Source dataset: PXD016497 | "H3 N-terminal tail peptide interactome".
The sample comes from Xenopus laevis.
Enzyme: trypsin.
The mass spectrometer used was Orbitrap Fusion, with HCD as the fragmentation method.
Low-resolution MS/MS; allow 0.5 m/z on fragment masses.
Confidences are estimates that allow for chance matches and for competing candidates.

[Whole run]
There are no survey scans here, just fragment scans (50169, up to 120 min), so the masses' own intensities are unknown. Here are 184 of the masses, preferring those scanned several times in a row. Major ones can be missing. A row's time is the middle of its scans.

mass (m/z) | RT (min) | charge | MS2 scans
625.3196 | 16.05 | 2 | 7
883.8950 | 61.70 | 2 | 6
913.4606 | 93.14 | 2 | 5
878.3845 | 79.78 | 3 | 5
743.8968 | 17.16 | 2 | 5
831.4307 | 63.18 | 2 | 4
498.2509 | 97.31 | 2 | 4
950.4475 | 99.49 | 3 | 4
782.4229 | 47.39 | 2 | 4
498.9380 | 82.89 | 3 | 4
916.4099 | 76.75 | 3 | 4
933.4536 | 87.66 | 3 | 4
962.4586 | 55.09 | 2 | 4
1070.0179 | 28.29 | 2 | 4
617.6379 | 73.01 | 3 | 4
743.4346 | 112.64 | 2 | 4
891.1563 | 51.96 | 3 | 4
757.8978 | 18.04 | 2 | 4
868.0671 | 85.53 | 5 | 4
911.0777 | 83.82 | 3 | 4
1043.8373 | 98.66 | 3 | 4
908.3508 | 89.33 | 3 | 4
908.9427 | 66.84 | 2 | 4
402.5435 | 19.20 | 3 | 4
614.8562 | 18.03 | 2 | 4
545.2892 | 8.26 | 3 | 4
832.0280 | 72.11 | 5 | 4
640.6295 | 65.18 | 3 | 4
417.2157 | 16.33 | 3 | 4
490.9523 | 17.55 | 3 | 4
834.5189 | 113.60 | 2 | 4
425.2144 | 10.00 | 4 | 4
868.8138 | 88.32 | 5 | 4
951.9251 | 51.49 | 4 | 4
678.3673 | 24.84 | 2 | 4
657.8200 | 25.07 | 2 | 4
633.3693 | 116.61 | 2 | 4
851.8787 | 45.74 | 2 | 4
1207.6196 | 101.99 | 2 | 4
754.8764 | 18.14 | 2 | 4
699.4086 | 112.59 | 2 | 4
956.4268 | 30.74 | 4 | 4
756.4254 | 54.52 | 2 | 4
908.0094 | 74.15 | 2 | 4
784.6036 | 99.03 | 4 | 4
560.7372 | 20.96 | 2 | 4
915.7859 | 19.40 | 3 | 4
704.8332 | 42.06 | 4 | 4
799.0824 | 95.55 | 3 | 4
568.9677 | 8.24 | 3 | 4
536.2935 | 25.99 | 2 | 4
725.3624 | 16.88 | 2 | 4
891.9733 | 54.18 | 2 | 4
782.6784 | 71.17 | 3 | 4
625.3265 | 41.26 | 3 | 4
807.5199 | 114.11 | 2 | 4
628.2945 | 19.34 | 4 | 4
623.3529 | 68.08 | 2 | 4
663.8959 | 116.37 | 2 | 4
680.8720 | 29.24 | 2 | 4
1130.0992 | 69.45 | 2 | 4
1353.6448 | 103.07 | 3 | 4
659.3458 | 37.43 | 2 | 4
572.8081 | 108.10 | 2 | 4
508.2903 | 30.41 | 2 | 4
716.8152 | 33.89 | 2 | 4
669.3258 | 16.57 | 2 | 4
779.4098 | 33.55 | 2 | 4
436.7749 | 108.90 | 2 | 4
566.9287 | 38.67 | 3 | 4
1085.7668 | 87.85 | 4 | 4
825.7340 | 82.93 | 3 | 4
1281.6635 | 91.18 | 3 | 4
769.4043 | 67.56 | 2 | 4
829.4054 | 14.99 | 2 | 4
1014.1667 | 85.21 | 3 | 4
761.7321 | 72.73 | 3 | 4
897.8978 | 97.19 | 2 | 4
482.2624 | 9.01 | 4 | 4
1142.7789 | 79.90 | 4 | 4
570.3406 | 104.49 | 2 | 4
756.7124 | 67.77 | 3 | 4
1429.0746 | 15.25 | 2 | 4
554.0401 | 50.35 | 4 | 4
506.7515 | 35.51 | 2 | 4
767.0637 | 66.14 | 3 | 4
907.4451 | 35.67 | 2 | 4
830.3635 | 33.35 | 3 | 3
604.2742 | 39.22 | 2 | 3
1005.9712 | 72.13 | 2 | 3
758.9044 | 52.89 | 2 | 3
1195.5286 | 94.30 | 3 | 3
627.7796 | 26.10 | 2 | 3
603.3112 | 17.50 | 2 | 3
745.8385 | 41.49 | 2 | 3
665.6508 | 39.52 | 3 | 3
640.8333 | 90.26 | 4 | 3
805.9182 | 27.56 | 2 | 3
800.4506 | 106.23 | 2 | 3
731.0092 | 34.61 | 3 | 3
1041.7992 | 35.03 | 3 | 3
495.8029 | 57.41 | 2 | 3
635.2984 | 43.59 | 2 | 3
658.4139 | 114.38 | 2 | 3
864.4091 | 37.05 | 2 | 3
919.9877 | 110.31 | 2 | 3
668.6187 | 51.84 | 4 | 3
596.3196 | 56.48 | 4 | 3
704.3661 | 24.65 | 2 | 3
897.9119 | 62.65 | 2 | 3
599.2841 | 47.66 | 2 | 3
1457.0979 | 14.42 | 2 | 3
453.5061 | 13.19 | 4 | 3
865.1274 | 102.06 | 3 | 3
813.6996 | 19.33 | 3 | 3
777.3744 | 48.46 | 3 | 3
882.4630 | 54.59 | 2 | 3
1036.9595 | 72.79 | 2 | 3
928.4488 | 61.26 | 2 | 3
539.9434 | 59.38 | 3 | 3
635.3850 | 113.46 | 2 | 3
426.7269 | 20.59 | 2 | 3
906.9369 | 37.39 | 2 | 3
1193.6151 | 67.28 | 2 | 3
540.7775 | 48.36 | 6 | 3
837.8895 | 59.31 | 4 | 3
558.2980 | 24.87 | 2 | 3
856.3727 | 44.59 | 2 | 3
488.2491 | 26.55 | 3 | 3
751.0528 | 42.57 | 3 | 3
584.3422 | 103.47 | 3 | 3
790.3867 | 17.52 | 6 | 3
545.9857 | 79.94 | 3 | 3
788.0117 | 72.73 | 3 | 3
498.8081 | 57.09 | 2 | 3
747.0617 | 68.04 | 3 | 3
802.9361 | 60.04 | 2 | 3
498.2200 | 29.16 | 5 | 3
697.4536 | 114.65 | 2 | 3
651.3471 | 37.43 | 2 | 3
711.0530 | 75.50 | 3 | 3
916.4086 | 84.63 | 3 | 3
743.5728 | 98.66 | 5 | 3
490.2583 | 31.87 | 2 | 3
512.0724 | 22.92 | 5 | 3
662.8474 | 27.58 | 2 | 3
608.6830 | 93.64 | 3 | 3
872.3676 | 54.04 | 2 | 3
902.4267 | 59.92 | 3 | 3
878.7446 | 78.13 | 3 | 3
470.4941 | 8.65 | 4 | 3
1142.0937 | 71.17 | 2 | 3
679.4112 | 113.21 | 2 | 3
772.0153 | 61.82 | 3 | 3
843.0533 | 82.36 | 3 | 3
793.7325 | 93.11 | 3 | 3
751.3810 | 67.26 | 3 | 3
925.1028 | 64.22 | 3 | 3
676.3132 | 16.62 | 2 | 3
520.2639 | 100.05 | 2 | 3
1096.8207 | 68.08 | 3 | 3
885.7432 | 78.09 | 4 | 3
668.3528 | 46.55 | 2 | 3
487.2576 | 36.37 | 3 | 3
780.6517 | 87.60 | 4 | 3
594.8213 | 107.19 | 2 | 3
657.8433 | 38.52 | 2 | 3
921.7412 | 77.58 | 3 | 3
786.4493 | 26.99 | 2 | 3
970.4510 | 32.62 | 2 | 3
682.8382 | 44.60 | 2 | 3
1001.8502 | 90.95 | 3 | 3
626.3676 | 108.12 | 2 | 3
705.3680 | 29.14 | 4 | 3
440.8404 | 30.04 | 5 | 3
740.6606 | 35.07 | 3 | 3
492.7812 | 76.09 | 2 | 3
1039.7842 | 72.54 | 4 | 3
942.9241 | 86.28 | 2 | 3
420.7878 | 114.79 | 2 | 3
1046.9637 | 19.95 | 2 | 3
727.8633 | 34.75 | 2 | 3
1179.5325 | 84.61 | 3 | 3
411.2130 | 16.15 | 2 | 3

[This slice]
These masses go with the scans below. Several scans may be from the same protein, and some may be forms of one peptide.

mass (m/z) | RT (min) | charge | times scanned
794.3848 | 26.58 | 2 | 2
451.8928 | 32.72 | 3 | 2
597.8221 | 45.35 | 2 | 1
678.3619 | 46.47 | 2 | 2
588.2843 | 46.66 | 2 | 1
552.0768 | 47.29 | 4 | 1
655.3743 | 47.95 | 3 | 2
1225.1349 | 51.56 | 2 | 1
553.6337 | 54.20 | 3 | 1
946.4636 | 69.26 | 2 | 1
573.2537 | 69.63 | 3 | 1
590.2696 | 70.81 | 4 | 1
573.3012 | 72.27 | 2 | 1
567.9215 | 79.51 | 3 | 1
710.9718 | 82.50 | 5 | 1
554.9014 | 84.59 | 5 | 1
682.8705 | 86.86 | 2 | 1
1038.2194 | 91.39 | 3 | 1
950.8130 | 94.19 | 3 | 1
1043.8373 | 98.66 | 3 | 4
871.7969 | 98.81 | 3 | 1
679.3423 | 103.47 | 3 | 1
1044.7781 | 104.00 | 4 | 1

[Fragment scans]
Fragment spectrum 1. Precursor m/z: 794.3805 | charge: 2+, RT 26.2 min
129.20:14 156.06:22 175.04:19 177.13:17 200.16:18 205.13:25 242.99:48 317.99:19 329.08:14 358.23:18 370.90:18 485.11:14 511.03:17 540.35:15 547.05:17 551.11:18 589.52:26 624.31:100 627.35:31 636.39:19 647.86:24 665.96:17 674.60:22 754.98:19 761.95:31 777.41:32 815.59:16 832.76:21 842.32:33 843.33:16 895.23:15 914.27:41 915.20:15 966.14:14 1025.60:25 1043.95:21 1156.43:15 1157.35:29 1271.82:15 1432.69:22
Fragment matches:
156.06 → y1
177.13 → a2
205.13 → b2
242.99 → y2
317.99 → b3
358.23 → y3
627.35 → y5
842.32 → b8-H2O
914.27 → y8
915.20 → y8 isotope
1025.60 → y9-NH3
1156.43 → y10
1432.69 → b13
Likeliest peptide: GFLNNQGETRLDSH, 0.99
From: Gem-associated protein 6 (XELAEV_18026650mg, A0A974CU46)

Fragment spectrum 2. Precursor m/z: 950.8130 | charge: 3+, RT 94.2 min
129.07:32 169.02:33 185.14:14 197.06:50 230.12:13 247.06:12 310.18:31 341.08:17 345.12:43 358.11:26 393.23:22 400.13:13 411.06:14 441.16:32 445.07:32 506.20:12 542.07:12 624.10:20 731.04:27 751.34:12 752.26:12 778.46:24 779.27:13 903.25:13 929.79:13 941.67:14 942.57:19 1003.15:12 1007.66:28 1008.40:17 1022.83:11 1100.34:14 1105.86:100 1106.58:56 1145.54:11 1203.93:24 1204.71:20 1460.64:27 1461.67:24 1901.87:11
Fragment matches:
129.07 → y1-H2O
230.12 → b2 or y2-H2O
341.08 → b3-NH3
345.12 → y3
358.11 → b3
445.07 → b4
542.07 → b5
624.10 → b6-NH3
731.04 → y12++
752.26 → y6
929.79 → b17++
1007.66 → y17++
1105.86 → y19++
1203.93 → y21++
1460.64 → y12
1461.67 → y12 isotope
Likeliest peptide: DNQSPVPVIPPMDPVDRQIEFMPTK, 0.90
From: acetyl-CoA carboxylase (LOC108715603, A0A1L8HZX3)

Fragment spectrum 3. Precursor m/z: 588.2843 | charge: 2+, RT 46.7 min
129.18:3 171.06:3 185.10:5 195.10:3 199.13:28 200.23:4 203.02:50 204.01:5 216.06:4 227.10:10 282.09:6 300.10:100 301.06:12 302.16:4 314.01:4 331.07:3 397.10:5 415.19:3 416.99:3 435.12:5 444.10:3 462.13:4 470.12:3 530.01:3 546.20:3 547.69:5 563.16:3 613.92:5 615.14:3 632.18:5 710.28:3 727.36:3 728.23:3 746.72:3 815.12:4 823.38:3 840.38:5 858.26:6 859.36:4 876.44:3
Fragment matches:
185.10 → y2-H2O
199.13 → a2
203.02 → y2
227.10 → b2
282.09 → y3-H2O
300.10 → y3
314.01 → b3
397.10 → b4-H2O
415.19 → b4
546.20 → b5
858.26 → b8-H2O
876.44 → b8
Likeliest peptide: LLSTMDNTPPS, 0.99
From: acetyl-CoA carboxylase (LOC108715603, A0A1L8HZX3)

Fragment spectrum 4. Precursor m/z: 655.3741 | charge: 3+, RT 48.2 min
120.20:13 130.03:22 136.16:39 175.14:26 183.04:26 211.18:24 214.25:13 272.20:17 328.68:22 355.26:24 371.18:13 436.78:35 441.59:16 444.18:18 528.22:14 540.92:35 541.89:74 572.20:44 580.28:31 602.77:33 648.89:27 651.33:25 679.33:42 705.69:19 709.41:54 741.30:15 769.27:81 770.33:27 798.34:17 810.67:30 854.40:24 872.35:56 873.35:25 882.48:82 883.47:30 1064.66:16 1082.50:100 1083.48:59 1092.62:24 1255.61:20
Fragment matches:
136.16 → immonium Y
175.14 → y1
328.68 → b5++
355.26 → y6++
371.18 → a3
436.78 → y7++ or y11+++
441.59 → b7++
444.18 → y4
528.22 → b4
540.92 → b13+++
541.89 → y9++
572.20 → y5
709.41 → y6
741.30 → a6
769.27 → b6
770.33 → b6 isotope
810.67 → b13++
854.40 → y7-H2O or a7
872.35 → y7
873.35 → y7 isotope
882.48 → b7
883.47 → b7 isotope
1082.50 → y9
1083.48 → y9 isotope
1092.62 → b9
1255.61 → b10
Likeliest peptide: LREEQLLPIYHQVAVR, 0.99
From: acetyl-CoA carboxylase (LOC108715603, A0A1L8HZX3)

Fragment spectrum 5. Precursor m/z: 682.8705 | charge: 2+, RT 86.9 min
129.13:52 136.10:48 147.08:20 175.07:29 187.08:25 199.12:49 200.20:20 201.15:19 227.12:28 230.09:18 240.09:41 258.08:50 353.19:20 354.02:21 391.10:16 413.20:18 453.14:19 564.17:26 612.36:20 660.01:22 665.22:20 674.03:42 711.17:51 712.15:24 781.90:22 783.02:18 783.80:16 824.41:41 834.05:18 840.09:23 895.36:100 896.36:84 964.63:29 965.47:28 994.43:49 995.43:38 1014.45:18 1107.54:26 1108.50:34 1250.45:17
Fragment matches:
175.07 → y1
230.09 → a2
240.09 → b2-H2O
258.08 → b2
353.19 → b3-H2O
354.02 → b3-NH3
453.14 → b4-NH3
564.17 → y5
674.03 → prec-H2O++
711.17 → y6
712.15 → y6 isotope
824.41 → y7
895.36 → y8
994.43 → y9
995.43 → y9 isotope
1107.54 → y10
Likeliest peptide: QEIVALFNAFGR, 0.99
From: ERO1-like protein alpha (ero1a, Q6DD71)

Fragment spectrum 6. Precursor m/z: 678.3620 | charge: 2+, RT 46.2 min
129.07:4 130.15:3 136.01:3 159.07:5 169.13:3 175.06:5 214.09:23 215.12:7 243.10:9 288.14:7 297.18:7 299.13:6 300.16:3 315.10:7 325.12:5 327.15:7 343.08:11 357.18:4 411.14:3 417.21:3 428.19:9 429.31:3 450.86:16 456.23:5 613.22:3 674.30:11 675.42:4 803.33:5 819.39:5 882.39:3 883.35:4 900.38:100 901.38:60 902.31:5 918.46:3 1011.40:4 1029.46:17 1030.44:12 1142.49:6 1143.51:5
Fragment matches:
175.06 → y1
214.09 → b3
288.14 → y2
299.13 → a4
327.15 → b4
417.21 → y3
428.19 → a5
450.86 → y8++
456.23 → b5
674.30 → y6
675.42 → y6 isotope
803.33 → y7
882.39 → y8-H2O
883.35 → y8-NH3
900.38 → y8
901.38 → y8 isotope
1011.40 → y9-H2O
1029.46 → y9
1030.44 → y9 isotope
1142.49 → y10
1143.51 → y10 isotope
Likeliest peptide: GGVLEPEGTVEIR, 0.99
From: acetyl-CoA carboxylase (LOC108715603, A0A1L8HZX3)

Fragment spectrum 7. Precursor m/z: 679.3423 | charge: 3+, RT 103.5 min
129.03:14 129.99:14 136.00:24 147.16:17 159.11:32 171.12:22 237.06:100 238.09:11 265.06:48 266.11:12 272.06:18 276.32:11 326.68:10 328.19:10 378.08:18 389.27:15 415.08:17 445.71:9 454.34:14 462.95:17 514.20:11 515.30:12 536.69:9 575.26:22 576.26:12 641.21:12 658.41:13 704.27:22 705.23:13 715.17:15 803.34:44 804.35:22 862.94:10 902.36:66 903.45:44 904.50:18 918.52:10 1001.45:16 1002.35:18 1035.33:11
Fragment matches:
129.03 → y1-H2O
136.00 → immonium Y
147.16 → y1
159.11 → immonium W
237.06 → a2
265.06 → b2
378.08 → b3
389.27 → y3
575.26 → y4
704.27 → y5
705.23 → y5 isotope
803.34 → y6
804.35 → y6 isotope
902.36 → y7
903.45 → y7 isotope
1001.45 → y8
1035.33 → b8
Likeliest peptide: TYLWDNNQVVVEWLEK, 0.99
From: acetyl-CoA carboxylase (LOC108715603, A0A1L8HZX3)

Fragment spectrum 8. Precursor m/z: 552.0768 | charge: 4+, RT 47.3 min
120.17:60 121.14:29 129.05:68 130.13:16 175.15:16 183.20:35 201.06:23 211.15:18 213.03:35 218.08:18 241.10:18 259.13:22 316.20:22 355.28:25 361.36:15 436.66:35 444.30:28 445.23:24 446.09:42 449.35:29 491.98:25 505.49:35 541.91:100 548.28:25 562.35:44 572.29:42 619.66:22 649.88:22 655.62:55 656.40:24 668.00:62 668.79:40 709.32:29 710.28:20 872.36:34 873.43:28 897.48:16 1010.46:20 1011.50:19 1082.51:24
Against scan 4, the neutral mass is about 241.18 Da heavier. Shared peaks include scan 4's y1, y4, y5, y6, y7, y9 and y9++. Shifted by that mass, divided by the ion's charge: that scan's b5++ to 449.35 (b7++ here), b6 to 1010.46 (b8 here), b7++ to 562.35 (b9++ here).
Fragment matches:
175.15 → y1
355.28 → b3 or y6++
436.66 → y7++
444.30 → y4
449.35 → b7++
541.91 → y9++
562.35 → b9++
572.29 → y5
655.62 → y16+++
709.32 → y6
872.36 → y7
897.48 → b7
1010.46 → b8
1082.51 → y9
Likeliest peptide: LKLREEQLLPIYHQVAVR, 0.99
From: acetyl-CoA carboxylase (LOC108715603, A0A1L8HZX3)

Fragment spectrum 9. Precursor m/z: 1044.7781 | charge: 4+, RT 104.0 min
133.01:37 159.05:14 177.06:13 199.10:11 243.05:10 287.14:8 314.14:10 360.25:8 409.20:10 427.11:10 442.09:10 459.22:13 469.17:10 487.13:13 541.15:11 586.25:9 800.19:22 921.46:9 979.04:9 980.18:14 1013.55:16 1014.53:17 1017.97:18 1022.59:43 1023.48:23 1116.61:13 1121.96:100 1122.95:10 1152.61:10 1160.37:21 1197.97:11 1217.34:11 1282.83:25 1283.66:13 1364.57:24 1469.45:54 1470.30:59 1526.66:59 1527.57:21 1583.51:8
Fragment matches:
159.05 → immonium W
360.25 → a4
459.22 → a5
469.17 → b5-H2O
487.13 → b5
586.25 → b6
800.19 → y15++
921.46 → y17++
979.04 → y18++
980.18 → y26+++
1014.53 → y19++
1017.97 → y27+++
1121.96 → y30+++
1152.61 → y21++
1197.97 → y32+++
1217.34 → y22++
1282.83 → y23++
1364.57 → y24++
1469.45 → y26++
1526.66 → y27++
Likeliest peptide: GGSWVVIDPTINPLYMELYADKDSRGGVLEPEGTVEIR, 0.90
From: acetyl-CoA carboxylase (LOC108715603, A0A1L8HZX3)

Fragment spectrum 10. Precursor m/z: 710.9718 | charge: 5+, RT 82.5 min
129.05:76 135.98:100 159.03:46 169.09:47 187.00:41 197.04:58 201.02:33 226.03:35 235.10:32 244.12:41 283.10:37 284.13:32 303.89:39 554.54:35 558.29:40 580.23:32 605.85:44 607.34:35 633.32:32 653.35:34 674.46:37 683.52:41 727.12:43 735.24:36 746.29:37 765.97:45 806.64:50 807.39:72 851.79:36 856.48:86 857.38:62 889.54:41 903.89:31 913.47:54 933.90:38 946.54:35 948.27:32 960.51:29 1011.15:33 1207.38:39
Fragment matches:
129.05 → y1-H2O
135.98 → immonium Y
283.10 → a2
558.29 → y5
580.23 → b10++
633.32 → b5
674.46 → y18+++
746.29 → b6
765.97 → b14++
856.48 → y15++ or b7-H2O
913.47 → y16++
960.51 → b18-H2O++
1011.15 → y18++
Likeliest peptide: FYNAHIQEVGAENGPVIVFVEELGDKHAVQLK, 0.90
From: OTU domain-containing protein 4 (otud4.S, A0A8J0UAY6)

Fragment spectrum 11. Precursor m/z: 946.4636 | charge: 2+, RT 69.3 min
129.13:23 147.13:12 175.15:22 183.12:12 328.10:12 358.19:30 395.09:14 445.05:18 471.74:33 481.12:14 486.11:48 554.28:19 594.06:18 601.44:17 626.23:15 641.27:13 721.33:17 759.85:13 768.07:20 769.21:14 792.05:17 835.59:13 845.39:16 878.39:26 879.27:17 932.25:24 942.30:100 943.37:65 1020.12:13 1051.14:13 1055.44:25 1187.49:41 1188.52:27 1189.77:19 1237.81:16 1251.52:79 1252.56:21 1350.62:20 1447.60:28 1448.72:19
Against scan 2, the neutral mass is about 958.50 Da lighter. Recurring here: scan 2's b3 and b4. Moved by the same mass, divided by the ion's charge: that scan's y19++ to 626.23 (y11++ here).
Fragment matches:
175.15 → y1
358.19 → b3
445.05 → b4
471.74 → y8++
486.11 → y4
601.44 → y5
626.23 → y11++
641.27 → b6
721.33 → b7-NH3
768.07 → y14++
845.39 → y7
932.25 → b9-H2O
942.30 → y8
943.37 → y8 isotope
1055.44 → y9
1251.52 → y11
1252.56 → y11 isotope
1350.62 → y12
1447.60 → y13
1448.72 → y13 isotope
Likeliest peptide: DNQSPVPVIPPM(+15.99)DPVDR, 0.99
From: acetyl-CoA carboxylase (LOC108715603, A0A1L8HZX3)

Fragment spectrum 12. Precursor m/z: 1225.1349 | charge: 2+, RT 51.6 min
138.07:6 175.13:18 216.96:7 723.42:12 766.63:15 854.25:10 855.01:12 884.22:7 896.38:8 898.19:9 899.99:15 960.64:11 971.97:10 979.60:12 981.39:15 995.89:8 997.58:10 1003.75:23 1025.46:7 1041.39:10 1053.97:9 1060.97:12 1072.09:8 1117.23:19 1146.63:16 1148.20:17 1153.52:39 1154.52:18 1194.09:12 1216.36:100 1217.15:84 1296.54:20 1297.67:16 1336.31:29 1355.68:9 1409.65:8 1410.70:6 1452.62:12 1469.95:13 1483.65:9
Fragment matches:
175.13 → y1
216.96 → b2
899.99 → y15++
981.39 → b9
1003.75 → b18++ or y17++
1060.97 → y18++
1117.23 → y19++
1153.52 → y9
1154.52 → y9 isotope
1216.36 → prec-H2O++
1296.54 → b12
1297.67 → b12 isotope
1355.68 → y11
1409.65 → b13
1410.70 → b13 isotope
Likeliest peptide: SEILHANSELSDIHIQSMLRR, 0.90
From: acetyl-CoA carboxylase (LOC108715603, A0A1L8HZX3)

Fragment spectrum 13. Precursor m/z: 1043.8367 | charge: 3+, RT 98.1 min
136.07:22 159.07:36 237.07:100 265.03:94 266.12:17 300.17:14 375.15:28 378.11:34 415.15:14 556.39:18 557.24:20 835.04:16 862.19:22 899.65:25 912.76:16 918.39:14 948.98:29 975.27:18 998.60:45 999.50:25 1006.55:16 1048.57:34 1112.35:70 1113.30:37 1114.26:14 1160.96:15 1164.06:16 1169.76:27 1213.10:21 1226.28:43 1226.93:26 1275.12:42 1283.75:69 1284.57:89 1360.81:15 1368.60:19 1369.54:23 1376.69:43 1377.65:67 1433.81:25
Fragment matches:
136.07 → immonium Y
159.07 → immonium W
237.07 → a2
265.03 → b2
375.15 → y3
378.11 → b3
557.24 → y13+++ or y9++
835.04 → y13++
862.19 → y7
899.65 → y14++
918.39 → y22+++
948.98 → y15++
975.27 → y8
998.60 → y16++
1112.35 → y9
1113.30 → y9 isotope
1226.28 → y20++
1283.75 → y21++
1369.54 → y11
1376.69 → y22++
Likeliest peptide: TYLWDNNQVVVEWLEKHLNEEDEAR, 0.99
From: acetyl-CoA carboxylase (LOC108715603, A0A1L8HZX3)

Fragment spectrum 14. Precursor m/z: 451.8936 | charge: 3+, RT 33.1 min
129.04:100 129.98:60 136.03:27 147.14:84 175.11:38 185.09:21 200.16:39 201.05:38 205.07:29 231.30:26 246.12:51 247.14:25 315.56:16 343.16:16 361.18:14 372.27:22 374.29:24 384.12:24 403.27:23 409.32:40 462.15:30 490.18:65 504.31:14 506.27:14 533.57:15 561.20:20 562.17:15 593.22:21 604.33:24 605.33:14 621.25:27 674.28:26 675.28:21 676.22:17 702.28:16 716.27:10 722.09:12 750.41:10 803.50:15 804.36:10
Fragment matches:
129.04 → y1-H2O or a1
147.14 → y1
246.12 → y2
343.16 → b2
374.29 → y4
462.15 → a3
490.18 → b3
506.27 → y9++
604.33 → y6 or b10++
621.25 → b4
750.41 → b5
Likeliest peptide: RWFMETEGAVK, 0.98
From: acetyl-CoA carboxylase (LOC108715603, A0A1L8HZX3)

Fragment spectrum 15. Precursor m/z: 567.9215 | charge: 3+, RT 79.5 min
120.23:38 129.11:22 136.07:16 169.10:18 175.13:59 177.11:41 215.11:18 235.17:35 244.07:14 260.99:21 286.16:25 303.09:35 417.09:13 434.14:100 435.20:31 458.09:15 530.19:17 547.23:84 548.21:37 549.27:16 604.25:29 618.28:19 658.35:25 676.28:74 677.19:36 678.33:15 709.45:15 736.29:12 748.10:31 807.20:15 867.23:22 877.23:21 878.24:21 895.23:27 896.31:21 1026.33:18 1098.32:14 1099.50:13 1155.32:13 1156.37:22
Fragment matches:
120.23 → immonium F
175.13 → y1
177.11 → a2
286.16 → y2-NH3
303.09 → y2
417.09 → y3-NH3
434.14 → y3
435.20 → y3 isotope
530.19 → y4-NH3
547.23 → y4
548.21 → y4 isotope
604.25 → b5
618.28 → y10++
658.35 → y5-H2O
676.28 → y5
677.19 → y5 isotope
748.10 → b7
807.20 → y6
895.23 → b8
1026.33 → b9
1098.32 → y9
1155.32 → b10
Likeliest peptide: GFFDHGSFMEIMQR, 0.99
From: acetyl-CoA carboxylase (LOC108715603, A0A1L8HZX3)

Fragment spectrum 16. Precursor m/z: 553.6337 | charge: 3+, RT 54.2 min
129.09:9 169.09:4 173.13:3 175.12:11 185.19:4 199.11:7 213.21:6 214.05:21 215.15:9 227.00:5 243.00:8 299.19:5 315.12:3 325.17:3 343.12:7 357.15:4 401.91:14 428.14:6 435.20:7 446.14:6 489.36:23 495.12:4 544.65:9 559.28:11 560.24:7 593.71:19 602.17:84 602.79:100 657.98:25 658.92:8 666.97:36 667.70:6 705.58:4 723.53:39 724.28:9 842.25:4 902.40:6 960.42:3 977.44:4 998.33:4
Compared with scan 6, this peptide measures about 303.17 Da heavier. The peaks in common include that scan's b3 and y1. Shifted by that mass, divided by the ion's charge: scan 6's y6 to 977.44 (y8 here), y8++ to 602.79 (y10++ here).
Fragment matches:
175.12 → y1
214.05 → b3
299.19 → a4
401.91 → y10+++
489.36 → y8++
544.65 → y9-H2O++
593.71 → y10-H2O++ or y10-NH3++
602.79 → y10++
657.98 → y11-H2O++
666.97 → y11++
723.53 → y12++
977.44 → y8
Likeliest peptide: GGVLEPEGTVEIRFR, 0.90
From: acetyl-CoA carboxylase (LOC108715603, A0A1L8HZX3)

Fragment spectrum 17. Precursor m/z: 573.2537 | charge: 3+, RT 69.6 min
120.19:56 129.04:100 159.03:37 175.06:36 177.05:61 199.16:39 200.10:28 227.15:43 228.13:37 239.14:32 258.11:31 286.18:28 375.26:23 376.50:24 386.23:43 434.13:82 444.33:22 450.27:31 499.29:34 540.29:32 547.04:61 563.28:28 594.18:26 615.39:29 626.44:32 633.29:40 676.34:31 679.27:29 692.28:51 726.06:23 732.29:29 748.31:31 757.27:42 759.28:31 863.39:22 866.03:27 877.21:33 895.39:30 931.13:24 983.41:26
Relative to scan 15, the neutral mass is about 16.00 Da heavier. The peaks in common include scan 15's b7, b8, y1, y3 and y5. Moved by the same mass, divided by the ion's charge: that scan's y10++ to 626.44.
Fragment matches:
120.19 → immonium F
175.06 → y1
177.05 → a2
286.18 → y2-NH3
434.13 → y3
626.44 → y10++
676.34 → y5
748.31 → b7
757.27 → y12++
895.39 → b8
Likeliest peptide: GFFDHGSFM(+15.99)EIMQR, 0.65; else GFFDHGSFMEIM(+15.99)QR, 0.35
Positional isomers that this scan does not fully resolve.
From: acetyl-CoA carboxylase (LOC108715603, A0A1L8HZX3)

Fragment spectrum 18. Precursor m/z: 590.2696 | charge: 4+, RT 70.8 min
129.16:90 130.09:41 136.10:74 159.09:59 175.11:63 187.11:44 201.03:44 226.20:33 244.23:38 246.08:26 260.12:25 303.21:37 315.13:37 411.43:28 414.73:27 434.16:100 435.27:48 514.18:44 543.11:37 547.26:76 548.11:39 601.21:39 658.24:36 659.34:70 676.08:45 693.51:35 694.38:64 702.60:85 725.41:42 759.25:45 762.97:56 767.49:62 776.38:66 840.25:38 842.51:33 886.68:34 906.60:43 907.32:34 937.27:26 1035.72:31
Compared with scan 15, this peptide measures about 656.31 Da heavier. Recurring here: scan 15's y1, y2, y3 and y4.
Fragment matches:
159.09 → immonium W
175.11 → y1
187.11 → b2
303.21 → y2
434.16 → y3
547.26 → y4
659.34 → b11++
676.08 → y11++
776.38 → b13++
906.60 → b15++
937.27 → y7-NH3
Likeliest peptide: GEWQRGFFDHGSFMEIMQR, 0.99
From: acetyl-CoA carboxylase (LOC108715603, A0A1L8HZX3)

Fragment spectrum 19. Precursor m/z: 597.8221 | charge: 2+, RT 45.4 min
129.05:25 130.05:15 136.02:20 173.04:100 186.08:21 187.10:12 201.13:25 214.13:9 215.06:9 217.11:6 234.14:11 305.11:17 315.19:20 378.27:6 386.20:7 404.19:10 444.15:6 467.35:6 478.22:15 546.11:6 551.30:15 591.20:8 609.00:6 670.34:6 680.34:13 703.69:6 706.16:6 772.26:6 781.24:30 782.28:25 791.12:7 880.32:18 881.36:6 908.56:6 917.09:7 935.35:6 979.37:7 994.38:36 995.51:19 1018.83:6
Fragment matches:
129.05 → y1-H2O
173.04 → a2
201.13 → b2
217.11 → y2-NH3
234.14 → y2
305.11 → y3
315.19 → b3
404.19 → y4
551.30 → y5
680.34 → y6
781.24 → y7
880.32 → y8
881.36 → y8 isotope
994.38 → y9
995.51 → y9 isotope
Likeliest peptide: TVNVTEFVASK, 0.99
From: Glycine--tRNA ligase (gars1.L, Q6DEA1)

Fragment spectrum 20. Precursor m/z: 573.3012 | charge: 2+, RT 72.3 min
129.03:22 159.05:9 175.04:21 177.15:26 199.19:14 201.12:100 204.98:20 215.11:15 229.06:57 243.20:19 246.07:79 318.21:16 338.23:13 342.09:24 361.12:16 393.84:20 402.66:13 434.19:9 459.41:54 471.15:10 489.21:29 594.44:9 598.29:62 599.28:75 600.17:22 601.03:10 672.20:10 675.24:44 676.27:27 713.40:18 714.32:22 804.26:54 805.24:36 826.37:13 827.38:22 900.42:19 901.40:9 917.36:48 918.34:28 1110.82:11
Fragment matches:
159.05 → immonium W
175.04 → y1
201.12 → a2
229.06 → b2
246.07 → y2
338.23 → y5++
342.09 → b3
361.12 → y3
402.66 → y6++
459.41 → y7++
471.15 → b4
489.21 → y4
675.24 → y5
804.26 → y6
805.24 → y6 isotope
900.42 → b7 or y7-NH3
917.36 → y7
918.34 → y7 isotope
Likeliest peptide: DILEWKDAR, 0.99
From: acetyl-CoA carboxylase (LOC108715603, A0A1L8HZX3)

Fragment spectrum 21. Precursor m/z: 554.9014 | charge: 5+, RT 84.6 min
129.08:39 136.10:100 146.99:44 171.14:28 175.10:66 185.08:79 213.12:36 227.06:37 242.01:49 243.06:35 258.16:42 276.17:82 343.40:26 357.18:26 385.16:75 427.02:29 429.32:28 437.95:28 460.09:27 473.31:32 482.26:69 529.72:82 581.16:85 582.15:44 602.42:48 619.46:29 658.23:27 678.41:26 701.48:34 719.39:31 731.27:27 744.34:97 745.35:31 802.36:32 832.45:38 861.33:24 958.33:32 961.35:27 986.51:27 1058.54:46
Fragment matches:
129.08 → a1 or y1-H2O
136.10 → immonium Y
146.99 → y1
242.01 → a2 or b4++
357.18 → a3
385.16 → b3
429.32 → b7++
482.26 → b4
529.72 → y9++
581.16 → b5
658.23 → y12++
719.39 → y6
744.34 → b6
745.35 → b6 isotope
832.45 → y7
961.35 → y8
1058.54 → y9
Likeliest peptide: RIDPVYIQIVEQLGSPELTEGERK via the M+1 peak, 0.85
From: acetyl-CoA carboxylase (LOC108715603, A0A1L8HZX3)

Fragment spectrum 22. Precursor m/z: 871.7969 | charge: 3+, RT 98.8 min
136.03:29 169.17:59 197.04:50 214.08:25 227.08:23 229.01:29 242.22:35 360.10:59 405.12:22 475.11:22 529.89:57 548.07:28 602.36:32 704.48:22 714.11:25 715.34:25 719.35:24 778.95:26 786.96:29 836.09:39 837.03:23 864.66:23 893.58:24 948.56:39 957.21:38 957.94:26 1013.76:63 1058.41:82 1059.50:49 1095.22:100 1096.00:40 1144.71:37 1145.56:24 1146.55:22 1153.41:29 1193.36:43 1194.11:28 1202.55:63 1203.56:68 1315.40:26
Fragment matches:
136.03 → immonium Y
229.01 → b2
360.10 → y6++
529.89 → y9++
719.35 → y6
786.96 → y14++
836.09 → y15++
957.21 → y17++
1013.76 → y18++
1058.41 → y9
1059.50 → y9 isotope
1095.22 → y19++
1144.71 → y20++
1153.41 → b10-NH3
1193.36 → y21++
1202.55 → y11
1315.40 → y12
Likeliest peptide: IDPVYIQIVEQLGSPELTEGERK, 0.99
From: acetyl-CoA carboxylase (LOC108715603, A0A1L8HZX3)

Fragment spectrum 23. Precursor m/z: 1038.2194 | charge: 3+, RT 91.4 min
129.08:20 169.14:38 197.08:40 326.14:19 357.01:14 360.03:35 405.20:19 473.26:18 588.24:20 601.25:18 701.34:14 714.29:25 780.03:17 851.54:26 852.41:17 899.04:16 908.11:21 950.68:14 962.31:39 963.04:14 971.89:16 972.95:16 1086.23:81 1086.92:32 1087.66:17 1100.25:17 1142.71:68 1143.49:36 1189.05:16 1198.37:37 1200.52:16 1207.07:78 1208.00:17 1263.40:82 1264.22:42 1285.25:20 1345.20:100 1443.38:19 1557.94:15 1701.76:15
Compared with scan 22, this peptide measures about 499.27 Da heavier. Moved by the same mass, divided by the ion's charge: that scan's y9 to 1557.94 (y13 here), y11 to 1701.76 (y15 here), y17++ to 1207.07 (y21++ here), y18++ to 1263.40 (y22++ here), y19++ to 1345.20 (y23++ here).
Fragment matches:
129.08 → y1-H2O
326.14 → b3
588.24 → b5
701.34 → b6
851.54 → y15++
899.04 → y16-H2O++
908.11 → y16++
962.31 → y25+++
963.04 → y17-H2O++
971.89 → y17++
1086.23 → y19++
1142.71 → y20++
1200.52 → y10-H2O
1207.07 → y21++
1263.40 → y22++
1345.20 → y23++
1557.94 → y13
1701.76 → y15
Likeliest peptide: IDPVYIQIVEQLGSPELTEGERKELEK, 0.90
From: acetyl-CoA carboxylase (LOC108715603, A0A1L8HZX3)

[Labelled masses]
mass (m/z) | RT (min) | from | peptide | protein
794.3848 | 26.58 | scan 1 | GFLNNQGETRLDSH | Gem-associated protein 6 (A0A974CU46)
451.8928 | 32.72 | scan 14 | RWFMETEGAVK | acetyl-CoA carboxylase (A0A1L8HZX3)
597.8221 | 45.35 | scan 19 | TVNVTEFVASK | gars1.L
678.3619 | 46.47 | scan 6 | GGVLEPEGTVEIR | acetyl-CoA carboxylase (A0A1L8HZX3)
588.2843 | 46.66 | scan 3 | LLSTMDNTPPS | acetyl-CoA carboxylase (A0A1L8HZX3)
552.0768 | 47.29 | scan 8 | LKLREEQLLPIYHQVAVR | acetyl-CoA carboxylase (A0A1L8HZX3)
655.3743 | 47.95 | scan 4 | LREEQLLPIYHQVAVR | acetyl-CoA carboxylase (A0A1L8HZX3)
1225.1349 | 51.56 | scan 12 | SEILHANSELSDIHIQSMLRR | acetyl-CoA carboxylase (A0A1L8HZX3)
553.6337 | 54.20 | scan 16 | GGVLEPEGTVEIRFR | acetyl-CoA carboxylase (A0A1L8HZX3)
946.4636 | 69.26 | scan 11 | DNQSPVPVIPPM(+15.99)DPVDR | acetyl-CoA carboxylase (A0A1L8HZX3)
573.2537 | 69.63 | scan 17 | GFFDHGSFM(+15.99)EIMQR (site uncertain) | acetyl-CoA carboxylase (A0A1L8HZX3)
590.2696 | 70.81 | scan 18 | GEWQRGFFDHGSFMEIMQR | acetyl-CoA carboxylase (A0A1L8HZX3)
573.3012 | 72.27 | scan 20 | DILEWKDAR | acetyl-CoA carboxylase (A0A1L8HZX3)
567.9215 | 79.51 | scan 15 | GFFDHGSFMEIMQR | acetyl-CoA carboxylase (A0A1L8HZX3)
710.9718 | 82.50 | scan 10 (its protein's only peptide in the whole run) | FYNAHIQEVGAENGPVIVFVEELGDKHAVQLK | otud4.S (rests on one peptide)
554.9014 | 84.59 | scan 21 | RIDPVYIQIVEQLGSPELTEGERK via the M+1 peak | acetyl-CoA carboxylase (A0A1L8HZX3)
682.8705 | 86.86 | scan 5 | QEIVALFNAFGR | ero1a
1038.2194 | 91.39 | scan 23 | IDPVYIQIVEQLGSPELTEGERKELEK | acetyl-CoA carboxylase (A0A1L8HZX3)
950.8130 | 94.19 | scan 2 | DNQSPVPVIPPMDPVDRQIEFMPTK | acetyl-CoA carboxylase (A0A1L8HZX3)
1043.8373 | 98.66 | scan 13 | TYLWDNNQVVVEWLEKHLNEEDEAR | acetyl-CoA carboxylase (A0A1L8HZX3)
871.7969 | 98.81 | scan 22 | IDPVYIQIVEQLGSPELTEGERK | acetyl-CoA carboxylase (A0A1L8HZX3)
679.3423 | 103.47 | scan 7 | TYLWDNNQVVVEWLEK | acetyl-CoA carboxylase (A0A1L8HZX3)
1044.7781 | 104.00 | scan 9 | GGSWVVIDPTINPLYMELYADKDSRGGVLEPEGTVEIR | acetyl-CoA carboxylase (A0A1L8HZX3)

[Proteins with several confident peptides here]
- Scans 2, 3, 4, 6, 7, 8, 9, 11, 12, 13, 14, 15, 16, 17, 18, 20, 21, 22 and 23: 18 peptides of acetyl-CoA carboxylase (LOC108715603, A0A1L8HZX3). These scans cover residues 1984-2008, 2027-2045, 2169-2208, 2218-2245, 2247-2264, 2283-2291, 2309-2364 and 2416-2426 of its 2426 residues.